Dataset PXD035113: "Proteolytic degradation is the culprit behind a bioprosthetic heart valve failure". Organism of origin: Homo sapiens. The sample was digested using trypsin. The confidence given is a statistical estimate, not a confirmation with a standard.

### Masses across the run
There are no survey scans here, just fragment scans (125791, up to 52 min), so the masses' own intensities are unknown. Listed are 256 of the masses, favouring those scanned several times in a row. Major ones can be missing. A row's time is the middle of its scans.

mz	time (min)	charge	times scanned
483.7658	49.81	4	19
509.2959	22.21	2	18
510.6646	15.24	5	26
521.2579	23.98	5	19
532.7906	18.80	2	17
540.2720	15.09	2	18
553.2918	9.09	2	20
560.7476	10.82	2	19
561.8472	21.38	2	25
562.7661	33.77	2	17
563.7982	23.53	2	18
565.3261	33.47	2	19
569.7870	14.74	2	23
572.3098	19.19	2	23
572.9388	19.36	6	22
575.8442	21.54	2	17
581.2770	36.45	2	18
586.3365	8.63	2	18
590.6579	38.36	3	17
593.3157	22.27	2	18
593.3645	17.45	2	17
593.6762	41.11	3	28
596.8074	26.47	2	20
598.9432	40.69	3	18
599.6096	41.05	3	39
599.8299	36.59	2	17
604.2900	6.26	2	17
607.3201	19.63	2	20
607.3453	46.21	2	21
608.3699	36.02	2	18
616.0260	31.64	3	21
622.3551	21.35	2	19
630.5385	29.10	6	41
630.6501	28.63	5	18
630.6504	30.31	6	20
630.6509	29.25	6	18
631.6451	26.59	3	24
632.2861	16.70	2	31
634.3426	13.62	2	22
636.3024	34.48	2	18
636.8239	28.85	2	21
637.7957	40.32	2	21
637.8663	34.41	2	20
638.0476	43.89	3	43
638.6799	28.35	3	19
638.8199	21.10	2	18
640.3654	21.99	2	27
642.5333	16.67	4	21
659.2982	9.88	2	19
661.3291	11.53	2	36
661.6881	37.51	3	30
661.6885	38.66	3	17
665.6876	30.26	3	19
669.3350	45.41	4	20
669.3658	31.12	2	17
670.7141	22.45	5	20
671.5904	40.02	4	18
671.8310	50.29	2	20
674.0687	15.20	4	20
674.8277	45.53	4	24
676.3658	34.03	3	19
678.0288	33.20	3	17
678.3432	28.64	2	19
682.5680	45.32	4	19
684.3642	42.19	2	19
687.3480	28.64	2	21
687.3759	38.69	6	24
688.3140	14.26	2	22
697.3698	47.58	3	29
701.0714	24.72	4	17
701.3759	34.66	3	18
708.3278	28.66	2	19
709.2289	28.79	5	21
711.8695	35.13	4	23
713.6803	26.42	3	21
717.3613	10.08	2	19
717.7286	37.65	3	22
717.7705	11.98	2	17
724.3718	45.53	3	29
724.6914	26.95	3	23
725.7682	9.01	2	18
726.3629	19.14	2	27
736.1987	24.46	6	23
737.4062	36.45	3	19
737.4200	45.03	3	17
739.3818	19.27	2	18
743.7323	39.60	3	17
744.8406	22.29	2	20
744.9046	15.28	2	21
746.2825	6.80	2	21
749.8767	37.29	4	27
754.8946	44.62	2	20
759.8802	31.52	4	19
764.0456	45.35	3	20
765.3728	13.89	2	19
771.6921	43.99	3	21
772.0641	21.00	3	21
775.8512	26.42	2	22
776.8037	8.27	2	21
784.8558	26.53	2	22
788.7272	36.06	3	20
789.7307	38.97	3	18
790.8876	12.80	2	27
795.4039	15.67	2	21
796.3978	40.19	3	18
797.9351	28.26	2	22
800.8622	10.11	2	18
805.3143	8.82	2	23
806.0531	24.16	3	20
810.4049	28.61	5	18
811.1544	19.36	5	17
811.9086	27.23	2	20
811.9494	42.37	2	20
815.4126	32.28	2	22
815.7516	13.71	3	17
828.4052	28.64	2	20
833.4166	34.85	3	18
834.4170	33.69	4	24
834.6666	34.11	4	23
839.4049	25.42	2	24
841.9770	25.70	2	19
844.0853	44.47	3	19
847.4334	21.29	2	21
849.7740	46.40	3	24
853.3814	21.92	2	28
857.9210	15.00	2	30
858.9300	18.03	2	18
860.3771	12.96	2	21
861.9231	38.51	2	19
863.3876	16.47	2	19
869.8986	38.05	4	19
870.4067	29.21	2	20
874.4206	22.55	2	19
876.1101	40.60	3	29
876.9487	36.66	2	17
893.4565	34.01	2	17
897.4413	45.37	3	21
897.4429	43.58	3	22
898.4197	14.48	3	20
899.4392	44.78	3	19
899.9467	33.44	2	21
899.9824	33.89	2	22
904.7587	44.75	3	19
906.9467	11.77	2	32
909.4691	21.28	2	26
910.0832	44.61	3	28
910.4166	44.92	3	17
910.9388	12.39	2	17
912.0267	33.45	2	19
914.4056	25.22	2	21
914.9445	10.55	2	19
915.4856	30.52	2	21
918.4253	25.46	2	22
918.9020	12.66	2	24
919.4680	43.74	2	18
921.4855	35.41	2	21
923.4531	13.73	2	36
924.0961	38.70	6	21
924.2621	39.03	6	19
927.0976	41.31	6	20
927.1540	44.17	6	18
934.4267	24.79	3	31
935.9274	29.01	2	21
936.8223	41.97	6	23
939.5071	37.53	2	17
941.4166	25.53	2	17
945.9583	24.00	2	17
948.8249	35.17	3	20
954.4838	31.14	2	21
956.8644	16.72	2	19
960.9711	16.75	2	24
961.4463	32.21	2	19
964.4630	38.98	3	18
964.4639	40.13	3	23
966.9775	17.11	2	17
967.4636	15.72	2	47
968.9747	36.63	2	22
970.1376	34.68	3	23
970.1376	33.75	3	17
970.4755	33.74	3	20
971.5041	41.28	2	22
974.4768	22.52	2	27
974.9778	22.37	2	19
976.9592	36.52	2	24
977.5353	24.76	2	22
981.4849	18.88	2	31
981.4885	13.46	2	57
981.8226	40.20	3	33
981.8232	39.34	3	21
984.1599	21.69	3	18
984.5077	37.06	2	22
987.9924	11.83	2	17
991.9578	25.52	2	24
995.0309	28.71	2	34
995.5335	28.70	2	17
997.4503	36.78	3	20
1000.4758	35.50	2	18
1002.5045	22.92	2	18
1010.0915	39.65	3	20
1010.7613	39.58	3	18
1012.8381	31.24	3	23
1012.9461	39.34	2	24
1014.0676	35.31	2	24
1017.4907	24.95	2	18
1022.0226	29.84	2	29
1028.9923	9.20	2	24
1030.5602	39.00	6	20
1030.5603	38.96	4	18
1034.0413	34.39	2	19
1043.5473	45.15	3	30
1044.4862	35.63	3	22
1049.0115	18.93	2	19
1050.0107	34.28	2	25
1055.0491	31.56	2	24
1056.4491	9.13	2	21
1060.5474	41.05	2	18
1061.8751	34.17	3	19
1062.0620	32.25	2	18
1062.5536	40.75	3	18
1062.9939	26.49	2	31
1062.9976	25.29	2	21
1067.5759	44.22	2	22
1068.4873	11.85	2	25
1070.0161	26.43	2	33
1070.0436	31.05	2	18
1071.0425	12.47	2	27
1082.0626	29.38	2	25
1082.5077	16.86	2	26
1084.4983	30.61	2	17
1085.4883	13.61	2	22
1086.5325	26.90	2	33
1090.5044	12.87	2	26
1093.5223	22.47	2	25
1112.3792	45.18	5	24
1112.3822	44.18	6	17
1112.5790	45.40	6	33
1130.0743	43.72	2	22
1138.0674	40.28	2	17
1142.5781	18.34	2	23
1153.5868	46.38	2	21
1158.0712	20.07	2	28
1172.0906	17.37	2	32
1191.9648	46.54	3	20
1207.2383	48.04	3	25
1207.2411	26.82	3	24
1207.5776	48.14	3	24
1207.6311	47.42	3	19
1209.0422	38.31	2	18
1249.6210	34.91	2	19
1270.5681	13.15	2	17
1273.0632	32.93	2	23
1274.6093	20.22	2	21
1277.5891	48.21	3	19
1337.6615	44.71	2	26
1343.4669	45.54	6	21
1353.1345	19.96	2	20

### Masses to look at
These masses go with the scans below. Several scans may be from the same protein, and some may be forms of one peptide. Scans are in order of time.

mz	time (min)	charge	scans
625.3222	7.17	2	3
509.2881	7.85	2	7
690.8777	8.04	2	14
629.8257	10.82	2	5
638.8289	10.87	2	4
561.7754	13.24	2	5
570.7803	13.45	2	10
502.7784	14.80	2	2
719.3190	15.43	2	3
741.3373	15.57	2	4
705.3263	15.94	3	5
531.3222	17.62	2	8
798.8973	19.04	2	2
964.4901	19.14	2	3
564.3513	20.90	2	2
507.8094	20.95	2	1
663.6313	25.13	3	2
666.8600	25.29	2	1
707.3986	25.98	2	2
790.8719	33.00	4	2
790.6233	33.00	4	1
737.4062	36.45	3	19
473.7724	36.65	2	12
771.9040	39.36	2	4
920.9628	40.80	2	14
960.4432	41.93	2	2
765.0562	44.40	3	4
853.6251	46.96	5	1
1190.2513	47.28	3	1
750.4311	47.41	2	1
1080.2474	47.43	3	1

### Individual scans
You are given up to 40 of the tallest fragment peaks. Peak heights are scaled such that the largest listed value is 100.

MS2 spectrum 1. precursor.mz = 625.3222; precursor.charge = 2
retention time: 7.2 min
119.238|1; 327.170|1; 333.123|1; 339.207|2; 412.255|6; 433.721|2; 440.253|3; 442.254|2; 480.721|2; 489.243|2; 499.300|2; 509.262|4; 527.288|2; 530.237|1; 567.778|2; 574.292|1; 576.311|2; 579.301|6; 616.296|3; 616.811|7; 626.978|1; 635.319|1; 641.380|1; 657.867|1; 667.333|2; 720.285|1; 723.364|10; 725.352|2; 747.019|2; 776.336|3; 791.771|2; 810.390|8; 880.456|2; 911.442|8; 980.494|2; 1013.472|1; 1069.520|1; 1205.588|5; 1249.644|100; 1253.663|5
Assigned peaks: y5+ 579.301, y7+ 723.364, y8+ 810.390, y9+ 911.442, b3+ 339.207, b4+ 440.253, b5+ 527.288, b5-H2O+ 509.262, b7-H2O++ 327.170, a4+ 412.255, prec-NH3++ 616.811, prec+ 1249.644
Rank 1: (-18.01)-EKVTSGSTTTTR
Confidence: 35%
Alternatives: none
Protein: Fibrinogen alpha chain (FGA, P02671), if the peptide is right

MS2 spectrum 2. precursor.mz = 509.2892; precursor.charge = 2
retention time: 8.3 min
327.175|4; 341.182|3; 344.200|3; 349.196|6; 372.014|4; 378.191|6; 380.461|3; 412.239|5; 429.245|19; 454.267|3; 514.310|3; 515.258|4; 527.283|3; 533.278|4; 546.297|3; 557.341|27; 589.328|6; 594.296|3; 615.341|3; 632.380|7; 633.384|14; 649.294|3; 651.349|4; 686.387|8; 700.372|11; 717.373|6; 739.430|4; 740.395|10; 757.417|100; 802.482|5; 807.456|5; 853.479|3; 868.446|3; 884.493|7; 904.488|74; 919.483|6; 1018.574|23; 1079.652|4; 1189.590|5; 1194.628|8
Assigned peaks: y4+ 429.245, y5+ 557.341, y6+ 686.387, y7+ 757.417, y8+ 904.488, b5+ 589.328, y7-NH3+ 740.395
Rank 1: IFAEKGPQK
Confidence: 99%
Alternatives: none
Protein: Tenascin (TNC, P24821)

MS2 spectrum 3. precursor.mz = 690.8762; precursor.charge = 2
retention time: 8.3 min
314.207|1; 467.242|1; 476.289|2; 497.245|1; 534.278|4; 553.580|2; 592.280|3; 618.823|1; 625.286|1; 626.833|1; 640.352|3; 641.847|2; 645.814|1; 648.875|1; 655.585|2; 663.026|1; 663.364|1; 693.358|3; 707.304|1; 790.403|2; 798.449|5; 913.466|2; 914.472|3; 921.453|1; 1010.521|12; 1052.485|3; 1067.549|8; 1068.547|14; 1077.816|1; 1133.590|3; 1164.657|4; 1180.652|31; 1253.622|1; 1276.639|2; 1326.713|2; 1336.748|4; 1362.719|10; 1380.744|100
Assigned peaks: y7+ 798.449, y8+ 913.466, y9+ 1010.521, y10+ 1067.549, y10++ 534.278, y11+ 1180.652, y12++ 640.352, b3+ 314.207, b11+ 1133.590, y9-NH3++ 497.245, prec+ 1380.744
Rank 1: TVIGPDGHKEVTK
Confidence: 99%
Alternatives: none
Protein: Fibrinogen alpha chain (FGA, P02671)

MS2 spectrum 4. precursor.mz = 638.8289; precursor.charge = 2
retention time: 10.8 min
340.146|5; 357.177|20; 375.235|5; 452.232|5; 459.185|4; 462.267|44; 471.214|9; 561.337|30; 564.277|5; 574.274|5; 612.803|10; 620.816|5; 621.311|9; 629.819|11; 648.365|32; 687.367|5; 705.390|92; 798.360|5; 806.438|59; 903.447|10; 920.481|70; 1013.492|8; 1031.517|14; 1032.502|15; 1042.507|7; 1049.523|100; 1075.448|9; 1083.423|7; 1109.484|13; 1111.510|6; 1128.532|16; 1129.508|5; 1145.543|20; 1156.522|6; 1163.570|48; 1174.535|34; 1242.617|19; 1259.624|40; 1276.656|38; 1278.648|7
Assigned peaks: y3+ 375.235, y4+ 462.267, y5+ 561.337, y6+ 648.365, y7+ 705.390, y8+ 806.438, y9+ 920.481, y10+ 1049.523, y11+ 1163.570, b3+ 357.177, y9-NH3+ 903.447, y9-NH3++ 452.232, y10-H2O+ 1031.517, y10-NH3+ 1032.502, b8-NH3+ 798.360, prec-H2O++ 629.819, prec+ 1276.656, internal-NENT 459.185
Rank 1: INENTGSVSVTR
Confidence: 99%
Alternatives: none
Protein: Cadherin-13 (CDH13, P55290)

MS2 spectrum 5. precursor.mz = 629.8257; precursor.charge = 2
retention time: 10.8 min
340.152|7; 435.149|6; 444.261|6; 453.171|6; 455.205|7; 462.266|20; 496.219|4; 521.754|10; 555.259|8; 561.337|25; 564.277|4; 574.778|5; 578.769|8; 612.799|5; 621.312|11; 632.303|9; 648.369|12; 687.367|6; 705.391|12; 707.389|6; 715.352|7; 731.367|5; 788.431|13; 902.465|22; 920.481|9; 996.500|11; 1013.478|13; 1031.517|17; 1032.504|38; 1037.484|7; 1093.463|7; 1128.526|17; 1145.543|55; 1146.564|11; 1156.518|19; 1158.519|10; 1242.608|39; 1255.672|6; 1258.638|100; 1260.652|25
Compared with scan 4, this peptide measures about 18.01 Da lighter. Shared peaks include that scan's y4+, y5+, y6+ and y7+. Moved by the same mass: that scan's y8+ to 788.431, y9+ to 902.465, y10+ to 1031.517, y11+ to 1145.543.
Assigned peaks: y4+ 462.266, y5+ 561.337, y6+ 648.369, y7+ 705.391, y8+ 788.431, y9+ 902.465, y10+ 1031.517, y11+ 1145.543, y4-H2O+ 444.261, y7-H2O+ 687.367, y11-NH3+ 1128.526, y11-H2O++ 564.277, b3-NH3+ 340.152, prec-NH3++ 621.312, prec+ 1258.638
Rank 1: INENT(-18.01)GSVSVTR
Confidence: 90%
Alternatives: none
Protein: Cadherin-13 (CDH13, P55290)

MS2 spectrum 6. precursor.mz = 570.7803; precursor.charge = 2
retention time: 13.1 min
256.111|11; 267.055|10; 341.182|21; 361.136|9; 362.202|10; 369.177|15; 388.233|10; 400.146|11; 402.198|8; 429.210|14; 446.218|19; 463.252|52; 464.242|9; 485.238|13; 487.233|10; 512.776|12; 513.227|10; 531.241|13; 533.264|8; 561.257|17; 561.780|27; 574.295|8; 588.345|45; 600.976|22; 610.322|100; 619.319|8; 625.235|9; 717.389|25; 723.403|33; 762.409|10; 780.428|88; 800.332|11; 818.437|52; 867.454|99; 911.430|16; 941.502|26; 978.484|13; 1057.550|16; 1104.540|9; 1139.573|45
Assigned peaks: y3+ 362.202, y4+ 463.252, y5+ 610.322, y6+ 723.403, y7+ 780.428, y8+ 867.454, b4+ 361.136, b6+ 531.241, y4-NH3+ 446.218, y7-H2O+ 762.409, y9-H2O+ 978.484, y10-H2O++ 533.264, b5-H2O+ 400.146, b6-H2O+ 513.227, prec-H2O++ 561.780
Rank 1: GSESGIFTNTK
Confidence: 99%
Alternatives: none
Protein: Fibrinogen alpha chain (FGA, P02671)
Likely also present: C(+57.02)C(+57.02)TESLVNR, 2+, precursor 569.75. Ions: y3+ 388.233, y5+ 588.345, y6+ 717.389, y7+ 818.437

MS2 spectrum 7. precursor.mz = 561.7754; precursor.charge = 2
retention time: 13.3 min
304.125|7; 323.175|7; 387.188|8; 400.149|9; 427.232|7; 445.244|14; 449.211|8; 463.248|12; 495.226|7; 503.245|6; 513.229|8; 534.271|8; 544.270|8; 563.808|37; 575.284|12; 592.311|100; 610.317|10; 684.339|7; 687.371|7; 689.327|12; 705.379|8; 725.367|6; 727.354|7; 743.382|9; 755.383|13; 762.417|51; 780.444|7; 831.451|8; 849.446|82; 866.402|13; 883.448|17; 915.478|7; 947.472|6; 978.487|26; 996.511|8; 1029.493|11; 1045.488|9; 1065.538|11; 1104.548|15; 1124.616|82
Assigned peaks: no assignments
Rank 1: no peptide assigned

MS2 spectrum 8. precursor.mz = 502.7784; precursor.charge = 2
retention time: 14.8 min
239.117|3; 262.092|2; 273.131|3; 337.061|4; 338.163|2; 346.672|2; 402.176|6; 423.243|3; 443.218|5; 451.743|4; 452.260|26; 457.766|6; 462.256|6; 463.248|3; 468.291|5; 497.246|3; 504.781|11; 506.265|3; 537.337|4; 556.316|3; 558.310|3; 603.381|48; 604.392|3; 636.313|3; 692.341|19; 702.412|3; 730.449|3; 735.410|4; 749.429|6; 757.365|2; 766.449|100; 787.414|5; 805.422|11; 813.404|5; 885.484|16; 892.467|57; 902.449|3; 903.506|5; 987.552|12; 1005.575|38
Assigned peaks: no assignments
Rank 1: not identified

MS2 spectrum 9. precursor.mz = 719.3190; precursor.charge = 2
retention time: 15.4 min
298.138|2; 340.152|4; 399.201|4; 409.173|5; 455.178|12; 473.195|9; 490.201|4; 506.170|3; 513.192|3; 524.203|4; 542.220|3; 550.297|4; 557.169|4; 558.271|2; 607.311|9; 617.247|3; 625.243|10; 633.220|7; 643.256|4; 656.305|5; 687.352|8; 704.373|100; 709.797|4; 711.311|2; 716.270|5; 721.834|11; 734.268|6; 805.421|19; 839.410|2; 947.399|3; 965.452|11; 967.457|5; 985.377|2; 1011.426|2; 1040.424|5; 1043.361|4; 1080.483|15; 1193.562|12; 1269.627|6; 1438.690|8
Assigned peaks: y4+ 550.297, y6+ 704.373, y7+ 805.421, y8+ 965.452, y9+ 1080.483, y10+ 1193.562, b5+ 633.220, b6+ 734.268, y6-NH3+ 687.352, b3-H2O+ 340.152, b4-H2O+ 455.178, internal-LDC(+57.02)T 490.201, internal-PGFQQ 558.271
Rank 1: EDLDC(+57.02)TPGFQQK
Confidence: 99%
Alternatives: none
Protein: Cadherin-13 (CDH13, P55290)

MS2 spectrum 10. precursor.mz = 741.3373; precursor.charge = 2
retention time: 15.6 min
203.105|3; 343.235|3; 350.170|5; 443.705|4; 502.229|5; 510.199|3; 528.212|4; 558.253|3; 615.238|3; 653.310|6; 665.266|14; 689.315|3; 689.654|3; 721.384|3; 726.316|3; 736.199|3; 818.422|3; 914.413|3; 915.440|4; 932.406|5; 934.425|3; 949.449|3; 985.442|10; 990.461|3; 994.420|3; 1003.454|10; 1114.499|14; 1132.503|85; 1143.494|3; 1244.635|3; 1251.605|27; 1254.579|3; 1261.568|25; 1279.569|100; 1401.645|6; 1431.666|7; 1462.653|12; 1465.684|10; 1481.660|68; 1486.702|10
Assigned peaks: y2+ 203.105, y3+ 350.170, b5+ 528.212, b6+ 665.266, b9+ 932.406, b10+ 1003.454, b10++ 502.229, b11+ 1132.503, b12+ 1279.569, b5-H2O+ 510.199, b9-H2O+ 914.413, b10-H2O+ 985.442, b11-H2O+ 1114.499, b12-H2O+ 1261.568, prec+ 1481.660
Rank 1: ESSSHHPGIAEFPS
Confidence: 90%
Alternatives: none
Protein: Fibrinogen alpha chain (FGA, P02671)

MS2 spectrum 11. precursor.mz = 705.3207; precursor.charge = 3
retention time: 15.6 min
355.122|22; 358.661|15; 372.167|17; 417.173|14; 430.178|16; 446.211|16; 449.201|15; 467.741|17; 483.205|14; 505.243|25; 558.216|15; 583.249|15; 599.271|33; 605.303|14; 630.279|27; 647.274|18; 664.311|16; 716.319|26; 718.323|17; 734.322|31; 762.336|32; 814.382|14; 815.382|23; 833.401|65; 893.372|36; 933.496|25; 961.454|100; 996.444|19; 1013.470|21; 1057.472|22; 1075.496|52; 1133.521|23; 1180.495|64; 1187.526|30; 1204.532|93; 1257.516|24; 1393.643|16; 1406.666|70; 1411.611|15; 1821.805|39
Assigned peaks: y6+ 718.323
Rank 1: LKVEGYSGTAGDSMAYHN(+0.98)GR
Confidence: 50%
Alternatives: none
Protein: Tenascin (TNC, P24821), if the peptide is right

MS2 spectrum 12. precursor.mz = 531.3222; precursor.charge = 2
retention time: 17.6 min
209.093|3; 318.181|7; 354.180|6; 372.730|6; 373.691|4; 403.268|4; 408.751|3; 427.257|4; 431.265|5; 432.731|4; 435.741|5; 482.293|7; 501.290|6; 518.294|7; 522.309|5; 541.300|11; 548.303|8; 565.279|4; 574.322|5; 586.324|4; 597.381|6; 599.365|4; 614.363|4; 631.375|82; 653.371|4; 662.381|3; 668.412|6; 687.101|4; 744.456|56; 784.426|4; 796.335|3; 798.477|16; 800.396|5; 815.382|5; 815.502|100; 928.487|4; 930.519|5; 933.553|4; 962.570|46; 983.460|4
Assigned peaks: y4+ 518.294, y5+ 631.375, y6+ 744.456, y6++ 372.730, y7+ 815.502, y8+ 962.570, b3+ 318.181, b4+ 431.265, y5-NH3+ 614.363, y7-NH3+ 798.477, a4+ 403.268, prec-H2O++ 522.309, internal-AILE 427.257
Rank 1: VFAILENKK
Confidence: 99%
Alternatives: none
Protein: Tenascin (TNC, P24821)

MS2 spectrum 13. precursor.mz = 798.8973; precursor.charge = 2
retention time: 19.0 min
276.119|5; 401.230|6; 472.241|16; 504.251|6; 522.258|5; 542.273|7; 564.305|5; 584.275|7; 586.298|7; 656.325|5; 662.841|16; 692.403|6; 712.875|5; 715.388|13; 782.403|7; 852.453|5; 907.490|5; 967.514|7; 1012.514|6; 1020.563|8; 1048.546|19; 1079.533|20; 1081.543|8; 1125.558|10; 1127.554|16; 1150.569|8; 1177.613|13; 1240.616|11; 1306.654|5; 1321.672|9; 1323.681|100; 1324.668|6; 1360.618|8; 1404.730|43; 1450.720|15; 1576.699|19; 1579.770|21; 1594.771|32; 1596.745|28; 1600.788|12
Assigned peaks: y2+ 276.119, y4+ 472.241, y7+ 782.403, y9+ 967.514, y10+ 1127.554, y12+ 1323.681, b10+ 1125.558, b12+ 1321.672, b13+ 1450.720, y12-NH3+ 1306.654, internal-PVC(+57.02)GK 542.273
Rank 1: C(+57.02)LPVC(+57.02)GKPVNPVEQ
Confidence: 99%
Alternatives: none
Protein: Complement C1r subcomponent (C1R, P00736)

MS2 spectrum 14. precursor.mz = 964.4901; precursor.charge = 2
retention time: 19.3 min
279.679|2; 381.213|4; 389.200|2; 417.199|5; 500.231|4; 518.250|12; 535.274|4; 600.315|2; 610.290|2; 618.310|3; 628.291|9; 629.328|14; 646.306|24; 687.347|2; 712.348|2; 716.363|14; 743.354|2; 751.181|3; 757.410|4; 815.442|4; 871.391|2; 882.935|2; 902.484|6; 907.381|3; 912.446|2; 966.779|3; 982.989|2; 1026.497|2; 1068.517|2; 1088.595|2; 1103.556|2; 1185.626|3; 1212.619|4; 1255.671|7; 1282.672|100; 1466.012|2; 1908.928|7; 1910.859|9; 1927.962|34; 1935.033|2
Assigned peaks: no assignments
Rank 1: none found

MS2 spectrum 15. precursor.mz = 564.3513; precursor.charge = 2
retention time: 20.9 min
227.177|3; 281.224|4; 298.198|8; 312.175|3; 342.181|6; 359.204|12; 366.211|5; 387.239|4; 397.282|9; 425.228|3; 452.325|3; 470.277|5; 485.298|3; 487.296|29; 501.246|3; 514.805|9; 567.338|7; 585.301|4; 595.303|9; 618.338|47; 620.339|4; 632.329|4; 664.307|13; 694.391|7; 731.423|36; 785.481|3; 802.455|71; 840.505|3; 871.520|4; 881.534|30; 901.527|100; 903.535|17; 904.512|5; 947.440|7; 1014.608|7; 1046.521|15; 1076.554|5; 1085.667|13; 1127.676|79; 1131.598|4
Assigned peaks: y3+ 359.204, y4+ 487.296, y5+ 618.338, y6+ 731.423, y6++ 366.211, y7+ 802.455, y8+ 901.527, y9+ 1014.608, b2+ 227.177, b4+ 397.282, y3-NH3+ 342.181, y4-NH3+ 470.277
Rank 1: LIVALMKPSR
Confidence: 99%
Alternatives: none
Protein: Annexin A5 (ANXA5, P08758)

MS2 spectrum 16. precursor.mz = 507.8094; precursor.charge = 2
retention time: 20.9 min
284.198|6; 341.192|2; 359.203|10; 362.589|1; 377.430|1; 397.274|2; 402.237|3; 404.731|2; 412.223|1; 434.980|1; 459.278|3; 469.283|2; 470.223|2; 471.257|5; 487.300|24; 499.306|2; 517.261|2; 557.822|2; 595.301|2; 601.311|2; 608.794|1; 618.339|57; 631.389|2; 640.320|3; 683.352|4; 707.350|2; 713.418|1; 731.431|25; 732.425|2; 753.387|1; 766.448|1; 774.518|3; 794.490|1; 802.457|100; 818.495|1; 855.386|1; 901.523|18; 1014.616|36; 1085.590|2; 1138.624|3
Compared with scan 15, the neutral mass is about 113.08 Da lighter. Shared peaks include scan 15's y3+, y4+, y5+, y6+, y7+ and y8+. Shifted by that mass: that scan's b4+ to 284.198 (b3+ here).
Assigned peaks: y3+ 359.203, y4+ 487.300, y5+ 618.339, y6+ 731.431, y7+ 802.457, y8+ 901.523, b3+ 284.198, b4+ 397.274, y3-H2O+ 341.192, y4-H2O+ 469.283, y5-NH3+ 601.311, y6-H2O+ 713.418, prec-NH3++ 499.306, prec+ 1014.616
Rank 1: IVALMKPSR
Confidence: 99%
Alternatives: none
Protein: Annexin A5 (ANXA5, P08758)

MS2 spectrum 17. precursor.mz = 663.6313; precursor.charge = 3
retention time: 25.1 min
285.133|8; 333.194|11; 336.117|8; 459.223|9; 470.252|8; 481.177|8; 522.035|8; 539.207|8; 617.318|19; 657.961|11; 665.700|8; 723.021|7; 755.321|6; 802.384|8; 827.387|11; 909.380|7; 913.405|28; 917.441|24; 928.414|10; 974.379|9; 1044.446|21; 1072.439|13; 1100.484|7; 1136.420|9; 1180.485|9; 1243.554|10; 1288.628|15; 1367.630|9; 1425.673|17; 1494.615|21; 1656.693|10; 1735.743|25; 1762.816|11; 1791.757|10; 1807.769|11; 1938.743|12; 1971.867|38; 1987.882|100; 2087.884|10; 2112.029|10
Assigned peaks: y2+ 333.194, y3+ 470.252, y4+ 617.318, y6+ 917.441, y6++ 459.223, y10+ 1288.628, y11+ 1425.673, y13++ 827.387, y15++ 913.405, b3+ 336.117, b10+ 1072.439, b14+ 1656.693, y15-H2O+ 1807.769, a10+ 1044.446, prec-NH3+++ 657.961, internal-DNNH 481.177
Rank 1: YGDNNHSQGVNWFHWK
Confidence: 99%
Alternatives: none
Protein: Tenascin (TNC, P24821)

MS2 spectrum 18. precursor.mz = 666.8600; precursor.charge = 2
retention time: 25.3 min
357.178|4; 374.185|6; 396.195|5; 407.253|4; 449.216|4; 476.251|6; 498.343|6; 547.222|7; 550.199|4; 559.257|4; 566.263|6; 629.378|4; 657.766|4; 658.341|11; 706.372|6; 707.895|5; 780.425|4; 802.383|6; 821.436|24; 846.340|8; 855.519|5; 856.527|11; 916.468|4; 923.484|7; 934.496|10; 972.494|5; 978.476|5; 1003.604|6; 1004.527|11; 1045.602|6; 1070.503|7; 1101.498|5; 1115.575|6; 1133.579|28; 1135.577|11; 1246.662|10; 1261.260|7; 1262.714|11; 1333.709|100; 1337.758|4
Assigned peaks: y5+ 706.372, y8+ 1004.527, y9+ 1133.579, y7-NH3+ 916.468, y9-H2O+ 1115.575, prec-NH3++ 658.341
Rank 1: AKEALNMLTWR
Confidence: 90%
Alternatives: none
Protein: CD109 antigen (CD109, Q6YHK3)

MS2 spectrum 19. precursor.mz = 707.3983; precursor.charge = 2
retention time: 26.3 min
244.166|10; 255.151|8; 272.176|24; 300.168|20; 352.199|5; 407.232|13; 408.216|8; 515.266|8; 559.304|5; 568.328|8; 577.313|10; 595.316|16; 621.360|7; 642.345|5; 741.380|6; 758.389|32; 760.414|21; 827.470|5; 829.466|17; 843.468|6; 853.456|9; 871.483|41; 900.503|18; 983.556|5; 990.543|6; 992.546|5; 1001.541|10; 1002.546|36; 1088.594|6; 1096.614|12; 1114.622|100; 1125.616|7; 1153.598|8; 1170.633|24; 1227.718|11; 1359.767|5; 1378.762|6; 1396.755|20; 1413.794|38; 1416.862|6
Assigned peaks: y2+ 244.166, y3+ 407.232, y5+ 621.360, y7+ 829.466, y8+ 900.503, y9+ 1001.541, y10+ 1114.622, y11+ 1227.718, b2+ 300.168, b10+ 1170.633, y6-NH3+ 741.380, y10-H2O+ 1096.614, a2+ 272.176, prec+ 1413.794, internal-HTL 352.199, internal-HTLY 515.266
Rank 1: WILTAAHTLYPK
Confidence: 80%
Alternatives: WILTAAHTIYPK (20%)
Protein: Complement C1r subcomponent (C1R, P00736) (or a close relative)

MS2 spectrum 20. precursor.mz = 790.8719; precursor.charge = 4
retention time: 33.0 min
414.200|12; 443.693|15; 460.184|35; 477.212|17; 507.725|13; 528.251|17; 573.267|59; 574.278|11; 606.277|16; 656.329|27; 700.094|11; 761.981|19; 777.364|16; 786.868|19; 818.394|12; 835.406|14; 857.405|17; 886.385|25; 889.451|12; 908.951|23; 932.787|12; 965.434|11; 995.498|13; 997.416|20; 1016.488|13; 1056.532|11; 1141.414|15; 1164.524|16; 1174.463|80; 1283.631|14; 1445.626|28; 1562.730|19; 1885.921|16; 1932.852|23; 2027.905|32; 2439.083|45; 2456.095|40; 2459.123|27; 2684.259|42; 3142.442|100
Assigned peaks: y5+ 656.329, y7+ 886.385, y7++ 443.693, y8++ 507.725, y9+ 1174.463, y12+ 1445.626, y15+++ 606.277, y16++ 965.434, y20++ 1164.524, y22+++ 857.405, b4+ 477.212, b8+ 889.451, y8-NH3+ 997.416, y21-H2O+ 2439.083, b4-NH3+ 460.184, b5-NH3+ 573.267, internal-IEGN 414.200
Rank 1: QGYQLIEGNQVLHSFTAVC(+57.02)QDDGTWHR isolated at M+1
Confidence: 70%
Alternatives: QGYQLIEGN(+0.98)QVLHSFTAVC(+57.02)QDDGTWHR (15%)
Protein: Complement C1r subcomponent (C1R, P00736)

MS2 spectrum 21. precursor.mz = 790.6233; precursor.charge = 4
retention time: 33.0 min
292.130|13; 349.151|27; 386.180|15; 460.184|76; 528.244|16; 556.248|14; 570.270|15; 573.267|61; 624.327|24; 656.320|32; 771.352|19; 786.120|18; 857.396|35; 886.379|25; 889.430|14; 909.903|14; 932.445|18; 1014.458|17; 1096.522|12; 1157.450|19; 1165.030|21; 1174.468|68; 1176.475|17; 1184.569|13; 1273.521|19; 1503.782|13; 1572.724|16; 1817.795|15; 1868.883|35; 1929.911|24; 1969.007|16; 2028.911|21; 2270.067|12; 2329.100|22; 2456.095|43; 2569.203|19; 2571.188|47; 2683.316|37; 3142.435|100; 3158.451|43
Assigned peaks: y5+ 656.320, y6+ 771.352, y6++ 386.180, y7+ 886.379, y8+ 1014.458, y9+ 1174.468, y10+ 1273.521, y17+ 2028.911, y22+++ 857.396, y23+ 2683.316, b3+ 349.151, b8+ 889.430, y9-NH3+ 1157.450, b4-NH3+ 460.184, b5-NH3+ 573.267, b18-NH3+ 1969.007, prec-H2O++++ 786.120, internal-YQ 292.130
Rank 1: QGYQLIEGNQVLHSFTAVC(+57.02)QDDGTWHR
Confidence: 90%
Alternatives: none
Protein: Complement C1r subcomponent (C1R, P00736)

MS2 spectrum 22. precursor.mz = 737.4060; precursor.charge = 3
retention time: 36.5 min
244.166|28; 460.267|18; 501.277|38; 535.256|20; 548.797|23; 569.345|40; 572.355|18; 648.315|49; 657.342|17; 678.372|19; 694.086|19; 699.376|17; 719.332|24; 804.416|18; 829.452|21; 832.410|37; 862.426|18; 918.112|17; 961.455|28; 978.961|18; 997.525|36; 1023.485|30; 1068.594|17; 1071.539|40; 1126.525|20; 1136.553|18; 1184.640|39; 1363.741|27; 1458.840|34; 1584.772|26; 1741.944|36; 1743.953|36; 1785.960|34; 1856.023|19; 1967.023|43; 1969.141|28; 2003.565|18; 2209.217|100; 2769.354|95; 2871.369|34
Assigned peaks: y2+ 244.166, y7+ 829.452, y9++ 501.277, y15+ 1741.944, b11++ 548.797, b19+ 1967.023, y20-NH3++ 1068.594, b14-H2O+ 1363.741, b18-H2O+ 1785.960
Rank 1: GGGALLGDRWILTAAHTLYPK
Confidence: 70%
Alternatives: GGGALLGDRWILTAAHTIYPK (15%)
Protein: Complement C1r subcomponent (C1R, P00736) (or a close relative)

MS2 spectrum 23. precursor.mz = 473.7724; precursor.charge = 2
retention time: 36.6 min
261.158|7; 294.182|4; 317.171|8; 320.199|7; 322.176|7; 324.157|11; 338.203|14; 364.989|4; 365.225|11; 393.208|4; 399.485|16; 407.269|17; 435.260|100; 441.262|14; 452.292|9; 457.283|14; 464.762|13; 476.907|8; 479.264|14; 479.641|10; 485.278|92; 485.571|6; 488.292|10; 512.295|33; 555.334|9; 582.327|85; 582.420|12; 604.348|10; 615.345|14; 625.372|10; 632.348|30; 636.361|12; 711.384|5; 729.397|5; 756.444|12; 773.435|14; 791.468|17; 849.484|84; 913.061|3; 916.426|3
Assigned peaks: no assignments
Rank 1: no confident match

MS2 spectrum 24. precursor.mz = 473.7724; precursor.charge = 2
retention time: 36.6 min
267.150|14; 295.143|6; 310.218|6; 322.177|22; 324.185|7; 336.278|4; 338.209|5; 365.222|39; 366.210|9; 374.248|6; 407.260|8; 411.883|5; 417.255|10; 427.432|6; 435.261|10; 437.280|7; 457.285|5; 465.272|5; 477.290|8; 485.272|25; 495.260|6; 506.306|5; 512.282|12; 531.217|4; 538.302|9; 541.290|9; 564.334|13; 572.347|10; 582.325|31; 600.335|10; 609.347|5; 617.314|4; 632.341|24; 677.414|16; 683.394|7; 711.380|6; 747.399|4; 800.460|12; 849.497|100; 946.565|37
Assigned peaks: no assignments
Rank 1: unknown

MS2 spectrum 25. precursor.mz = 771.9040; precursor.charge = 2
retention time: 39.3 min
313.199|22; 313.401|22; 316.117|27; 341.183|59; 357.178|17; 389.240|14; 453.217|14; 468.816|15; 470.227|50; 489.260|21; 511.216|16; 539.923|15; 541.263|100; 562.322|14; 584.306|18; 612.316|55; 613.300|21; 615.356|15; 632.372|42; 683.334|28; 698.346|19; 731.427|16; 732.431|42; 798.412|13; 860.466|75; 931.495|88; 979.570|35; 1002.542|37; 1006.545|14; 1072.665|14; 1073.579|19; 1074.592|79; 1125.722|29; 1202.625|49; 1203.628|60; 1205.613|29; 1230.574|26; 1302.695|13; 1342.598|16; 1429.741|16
Assigned peaks: y3+ 389.240, y6+ 632.372, y7+ 731.427, y8+ 860.466, y9+ 931.495, y10+ 1002.542, y11+ 1073.579, y12+ 1202.625, y15+ 1429.741, b4+ 341.183, b5+ 470.227, b6+ 541.263, b8+ 683.334, internal-AGVE 357.178, y12+ M+1 1203.628
Rank 1: (+42.01)-AAGVEAAAEVAATEIK
Confidence: 99%
Alternatives: none
Protein: Heterogeneous nuclear ribonucleoprotein M (HNRNPM, P52272)

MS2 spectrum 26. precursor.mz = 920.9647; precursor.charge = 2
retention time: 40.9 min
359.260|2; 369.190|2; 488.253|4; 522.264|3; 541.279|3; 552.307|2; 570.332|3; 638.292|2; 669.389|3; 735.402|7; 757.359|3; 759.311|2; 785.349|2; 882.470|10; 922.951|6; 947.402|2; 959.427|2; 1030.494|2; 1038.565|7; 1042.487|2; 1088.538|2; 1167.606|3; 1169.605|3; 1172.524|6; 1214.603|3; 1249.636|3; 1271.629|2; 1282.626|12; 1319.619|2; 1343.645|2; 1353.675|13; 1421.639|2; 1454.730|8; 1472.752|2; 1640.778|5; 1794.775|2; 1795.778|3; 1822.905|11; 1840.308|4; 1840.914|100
Assigned peaks: y3+ 359.260, y6+ 735.402, y7+ 882.470, y9+ 1038.565, y10+ 1167.606, y11+ 1282.626, y12+ 1353.675, y13+ 1454.730, y14+ 1640.778, b4+ 488.253, b3-H2O+ 369.190, b5-H2O+ 541.279, b7-H2O+ 785.349, prec+ 1840.914
Rank 1: LSWTADEGVFDNFVLK
Confidence: 90%
Alternatives: none
Protein: Tenascin (TNC, P24821)

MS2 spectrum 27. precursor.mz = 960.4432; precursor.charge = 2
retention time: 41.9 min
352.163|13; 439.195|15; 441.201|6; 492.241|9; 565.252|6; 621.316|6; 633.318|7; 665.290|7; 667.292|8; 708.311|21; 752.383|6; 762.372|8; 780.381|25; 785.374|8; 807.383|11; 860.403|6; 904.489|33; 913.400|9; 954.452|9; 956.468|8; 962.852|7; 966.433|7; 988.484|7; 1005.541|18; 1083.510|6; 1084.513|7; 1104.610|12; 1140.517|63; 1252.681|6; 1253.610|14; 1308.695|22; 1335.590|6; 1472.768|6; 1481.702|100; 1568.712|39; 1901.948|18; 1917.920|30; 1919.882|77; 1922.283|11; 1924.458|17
Assigned peaks: y4+ 492.241, y6+ 708.311, y7+ 807.383, y8+ 954.452, y9+ 1083.510, y10+ 1140.517, y11+ 1253.610, y13+ 1481.702, y14+ 1568.712, b3+ 352.163, b4+ 439.195, b6+ 667.292, b7+ 780.381, b9+ 966.433, b7-H2O+ 762.372, a7+ 752.383, prec+ 1919.882, y9+ M+1 1084.513
Rank 1: GFFSPMLGEFVSETESR
Confidence: 99%
Alternatives: none
Protein: Fibrinogen alpha chain (FGA, P02671)

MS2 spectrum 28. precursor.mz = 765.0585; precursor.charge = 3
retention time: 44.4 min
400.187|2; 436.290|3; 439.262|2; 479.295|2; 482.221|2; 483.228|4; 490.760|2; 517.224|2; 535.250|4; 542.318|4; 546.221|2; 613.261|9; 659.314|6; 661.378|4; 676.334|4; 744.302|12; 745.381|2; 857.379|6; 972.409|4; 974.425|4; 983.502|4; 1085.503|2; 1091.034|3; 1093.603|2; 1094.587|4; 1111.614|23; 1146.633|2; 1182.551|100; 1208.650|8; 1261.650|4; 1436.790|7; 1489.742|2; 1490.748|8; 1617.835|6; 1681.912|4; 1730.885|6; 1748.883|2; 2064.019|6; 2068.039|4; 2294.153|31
Assigned peaks: y3+ 482.221, y4+ 613.261, y5+ 744.302, y6+ 857.379, y7+ 972.409, y8+ 1085.503, y9+ 1182.551, y12+ 1489.742, y12++ 745.381, y13+ 1617.835, y14+ 1730.885, b4+ 400.187, b6+ 676.334, b10+ 1111.614, b11+ 1208.650, b12++ 661.378, b13+ 1436.790, b5-NH3+ 546.221, b6-NH3+ 659.314, b9-H2O++ 490.760, b10-H2O+ 1093.603, b10-NH3+ 1094.587, internal-LKPP 436.290
Rank 1: LDGNYLKPPIPLDLMMC(+57.02)FR
Confidence: 99%
Alternatives: none
Protein: Prolargin (PRELP, P51888)

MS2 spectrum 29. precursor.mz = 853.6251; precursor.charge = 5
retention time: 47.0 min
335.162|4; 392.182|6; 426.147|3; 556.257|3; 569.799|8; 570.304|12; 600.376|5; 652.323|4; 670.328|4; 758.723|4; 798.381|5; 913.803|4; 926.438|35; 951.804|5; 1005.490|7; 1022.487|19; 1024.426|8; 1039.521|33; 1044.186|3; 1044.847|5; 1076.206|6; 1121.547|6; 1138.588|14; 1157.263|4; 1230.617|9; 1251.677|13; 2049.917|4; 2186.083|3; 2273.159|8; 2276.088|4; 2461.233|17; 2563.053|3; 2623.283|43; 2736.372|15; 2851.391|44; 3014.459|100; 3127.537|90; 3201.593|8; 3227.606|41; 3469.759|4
Assigned peaks: y5+ 600.376, b4+ 426.147, b6+ 652.323, b9+ 1022.487, b10+ 1121.547, y18-NH3+ 2186.083, b9-NH3+ 1005.490
Rank 1: (-17.03)-QPGC(+57.02)LLEQLVLYDIYWSEEM(+15.99)EDRLQALEKDKPSLR
Confidence: 60%
Alternatives: none
Protein: Ribonuclease inhibitor (RNH1, P13489), if the peptide is right

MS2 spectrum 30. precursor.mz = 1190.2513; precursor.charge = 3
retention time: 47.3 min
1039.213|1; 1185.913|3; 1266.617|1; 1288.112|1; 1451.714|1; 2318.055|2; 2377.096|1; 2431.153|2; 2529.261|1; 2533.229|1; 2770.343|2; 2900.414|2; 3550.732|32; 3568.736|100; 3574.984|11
Assigned peaks: y18+ 2318.055, y19+ 2431.153, y23+ 2900.414, prec+ 3568.736
Rank 1: QPGC(+57.02)LLEQLVLYDIYWSEEMEDRLQALEK
Confidence: 60%
Alternatives: none
Protein: Ribonuclease inhibitor (RNH1, P13489), if the peptide is right

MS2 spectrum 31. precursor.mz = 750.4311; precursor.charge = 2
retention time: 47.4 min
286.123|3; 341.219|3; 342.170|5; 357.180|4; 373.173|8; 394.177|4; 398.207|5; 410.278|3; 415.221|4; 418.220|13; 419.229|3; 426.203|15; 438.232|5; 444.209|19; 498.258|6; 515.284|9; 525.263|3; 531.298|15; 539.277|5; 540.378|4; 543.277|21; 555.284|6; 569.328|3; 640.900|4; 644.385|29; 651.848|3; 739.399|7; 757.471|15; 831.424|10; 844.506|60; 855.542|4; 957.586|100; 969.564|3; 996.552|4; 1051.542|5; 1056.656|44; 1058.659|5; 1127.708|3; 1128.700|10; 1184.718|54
Assigned peaks: y3+ 418.220, y4+ 531.298, y5+ 644.385, y6+ 757.471, y7+ 844.506, y8+ 957.586, y9+ 1056.656, y10+ 1127.708, y11+ 1184.718, b4+ 373.173, b5+ 444.209, b6+ 543.277, b10+ 969.564, y12-NH3++ 640.900, b5-H2O+ 426.203, b6-H2O+ 525.263, a6+ 515.284, internal-LGAV 341.219, internal-DLGA 357.180
Rank 1: SDLGAVISLLLWGR
Confidence: 99%
Alternatives: none
Protein: Haptoglobin-related protein (HPR, P00739)

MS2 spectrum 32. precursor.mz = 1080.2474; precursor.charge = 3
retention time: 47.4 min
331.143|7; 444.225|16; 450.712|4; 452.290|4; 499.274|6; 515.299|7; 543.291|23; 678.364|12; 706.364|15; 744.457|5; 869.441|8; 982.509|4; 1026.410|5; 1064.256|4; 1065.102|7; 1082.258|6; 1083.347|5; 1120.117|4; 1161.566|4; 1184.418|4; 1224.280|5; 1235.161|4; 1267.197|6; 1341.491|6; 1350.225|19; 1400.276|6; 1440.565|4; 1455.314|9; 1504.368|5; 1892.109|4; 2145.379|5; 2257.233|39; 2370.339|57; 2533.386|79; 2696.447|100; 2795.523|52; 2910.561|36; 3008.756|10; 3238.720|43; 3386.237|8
Assigned peaks: y20+ 2257.233, y21+ 2370.339, y22+ 2533.386, y22++ 1267.197, y23+ 2696.447, y24+ 2795.523, b3+ 331.143, b4+ 444.225, b5+ 543.291, b6+ 706.364, b8+ 982.509, y20-H2O++ 1120.117, a5+ 515.299, a6+ 678.364, prec+ 3238.720
Rank 1: AC(+57.02)VIVYYIEDDGEIISDVLKIPVQLVFK
Confidence: 60%
Alternatives: none
Protein: CD109 antigen (CD109, Q6YHK3), if the peptide is right

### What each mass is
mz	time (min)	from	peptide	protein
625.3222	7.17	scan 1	(-18.01)-EKVTSGSTTTTR (only a guess)	FGA, if the peptide is right
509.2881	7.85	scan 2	IFAEKGPQK	TNC
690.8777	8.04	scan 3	TVIGPDGHKEVTK	FGA
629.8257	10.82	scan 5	INENT(-18.01)GSVSVTR	CDH13
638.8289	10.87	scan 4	INENTGSVSVTR	CDH13
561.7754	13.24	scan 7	unlabelled	-
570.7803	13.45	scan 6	GSESGIFTNTK	FGA
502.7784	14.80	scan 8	unlabelled	-
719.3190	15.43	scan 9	EDLDC(+57.02)TPGFQQK	CDH13
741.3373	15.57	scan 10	ESSSHHPGIAEFPS	FGA
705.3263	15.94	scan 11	LKVEGYSGTAGDSMAYHN(+0.98)GR (uncertain)	TNC, if the peptide is right
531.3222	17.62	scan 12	VFAILENKK	TNC
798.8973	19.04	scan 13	C(+57.02)LPVC(+57.02)GKPVNPVEQ	C1R
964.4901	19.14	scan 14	unlabelled	-
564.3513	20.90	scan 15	LIVALMKPSR	ANXA5
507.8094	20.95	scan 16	IVALMKPSR	ANXA5
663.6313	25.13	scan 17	YGDNNHSQGVNWFHWK	TNC
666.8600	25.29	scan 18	AKEALNMLTWR	CD109
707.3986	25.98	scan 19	WILTAAHTLYPK (I or L uncertain)	C1R (or a close relative)
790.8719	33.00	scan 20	QGYQLIEGNQVLHSFTAVC(+57.02)QDDGTWHR isolated at M+1 (modification uncertain)	C1R
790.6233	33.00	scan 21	QGYQLIEGNQVLHSFTAVC(+57.02)QDDGTWHR	C1R
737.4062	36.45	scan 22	GGGALLGDRWILTAAHTLYPK (I or L uncertain)	C1R (or a close relative)
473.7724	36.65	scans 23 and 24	unlabelled	-
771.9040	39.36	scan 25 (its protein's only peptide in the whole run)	(+42.01)-AAGVEAAAEVAATEIK	HNRNPM (rests on one peptide)
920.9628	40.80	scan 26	LSWTADEGVFDNFVLK	TNC
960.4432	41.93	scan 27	GFFSPMLGEFVSETESR	FGA
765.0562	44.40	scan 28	LDGNYLKPPIPLDLMMC(+57.02)FR	PRELP
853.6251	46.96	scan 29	(-17.03)-QPGC(+57.02)LLEQLVLYDIYWSEEM(+15.99)EDRLQALEKDKPSLR (uncertain)	RNH1, if the peptide is right
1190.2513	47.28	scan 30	QPGC(+57.02)LLEQLVLYDIYWSEEMEDRLQALEK (uncertain)	RNH1, if the peptide is right
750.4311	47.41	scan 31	SDLGAVISLLLWGR	HPR
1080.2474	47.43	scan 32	AC(+57.02)VIVYYIEDDGEIISDVLKIPVQLVFK (uncertain)	CD109, if the peptide is right

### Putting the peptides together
- Scans 2, 12, 17 and 26: 4 peptides of Tenascin (TNC, P24821). These scans cover residues 692-700, 1638-1653, 1867-1875 and 2158-2173 of its 2201 residues. Scan 11 may belong here too.
- Scans 3, 6, 10 and 27: 4 peptides of Fibrinogen alpha chain (FGA, P02671). These scans cover residues 468-480 and 531-572 of its 866 residues. Scan 1 may belong here too.
- Scans 4, 5 and 9: 2 peptides of Cadherin-13 (CDH13, P55290). These scans cover residues 23-34 and 190-201 of its 713 residues.
- Scans 13, 19, 20, 21 and 22: 4 peptides of Complement C1r subcomponent (C1R, P00736). These scans cover residues 340-366, 447-460 and 487-507 of its 705 residues. 2 of the peptides could also come from a close relative.
- Scans 15 and 16: 2 peptides of Annexin A5 (ANXA5, P08758). These scans cover residues 80-89 of its 320 residues.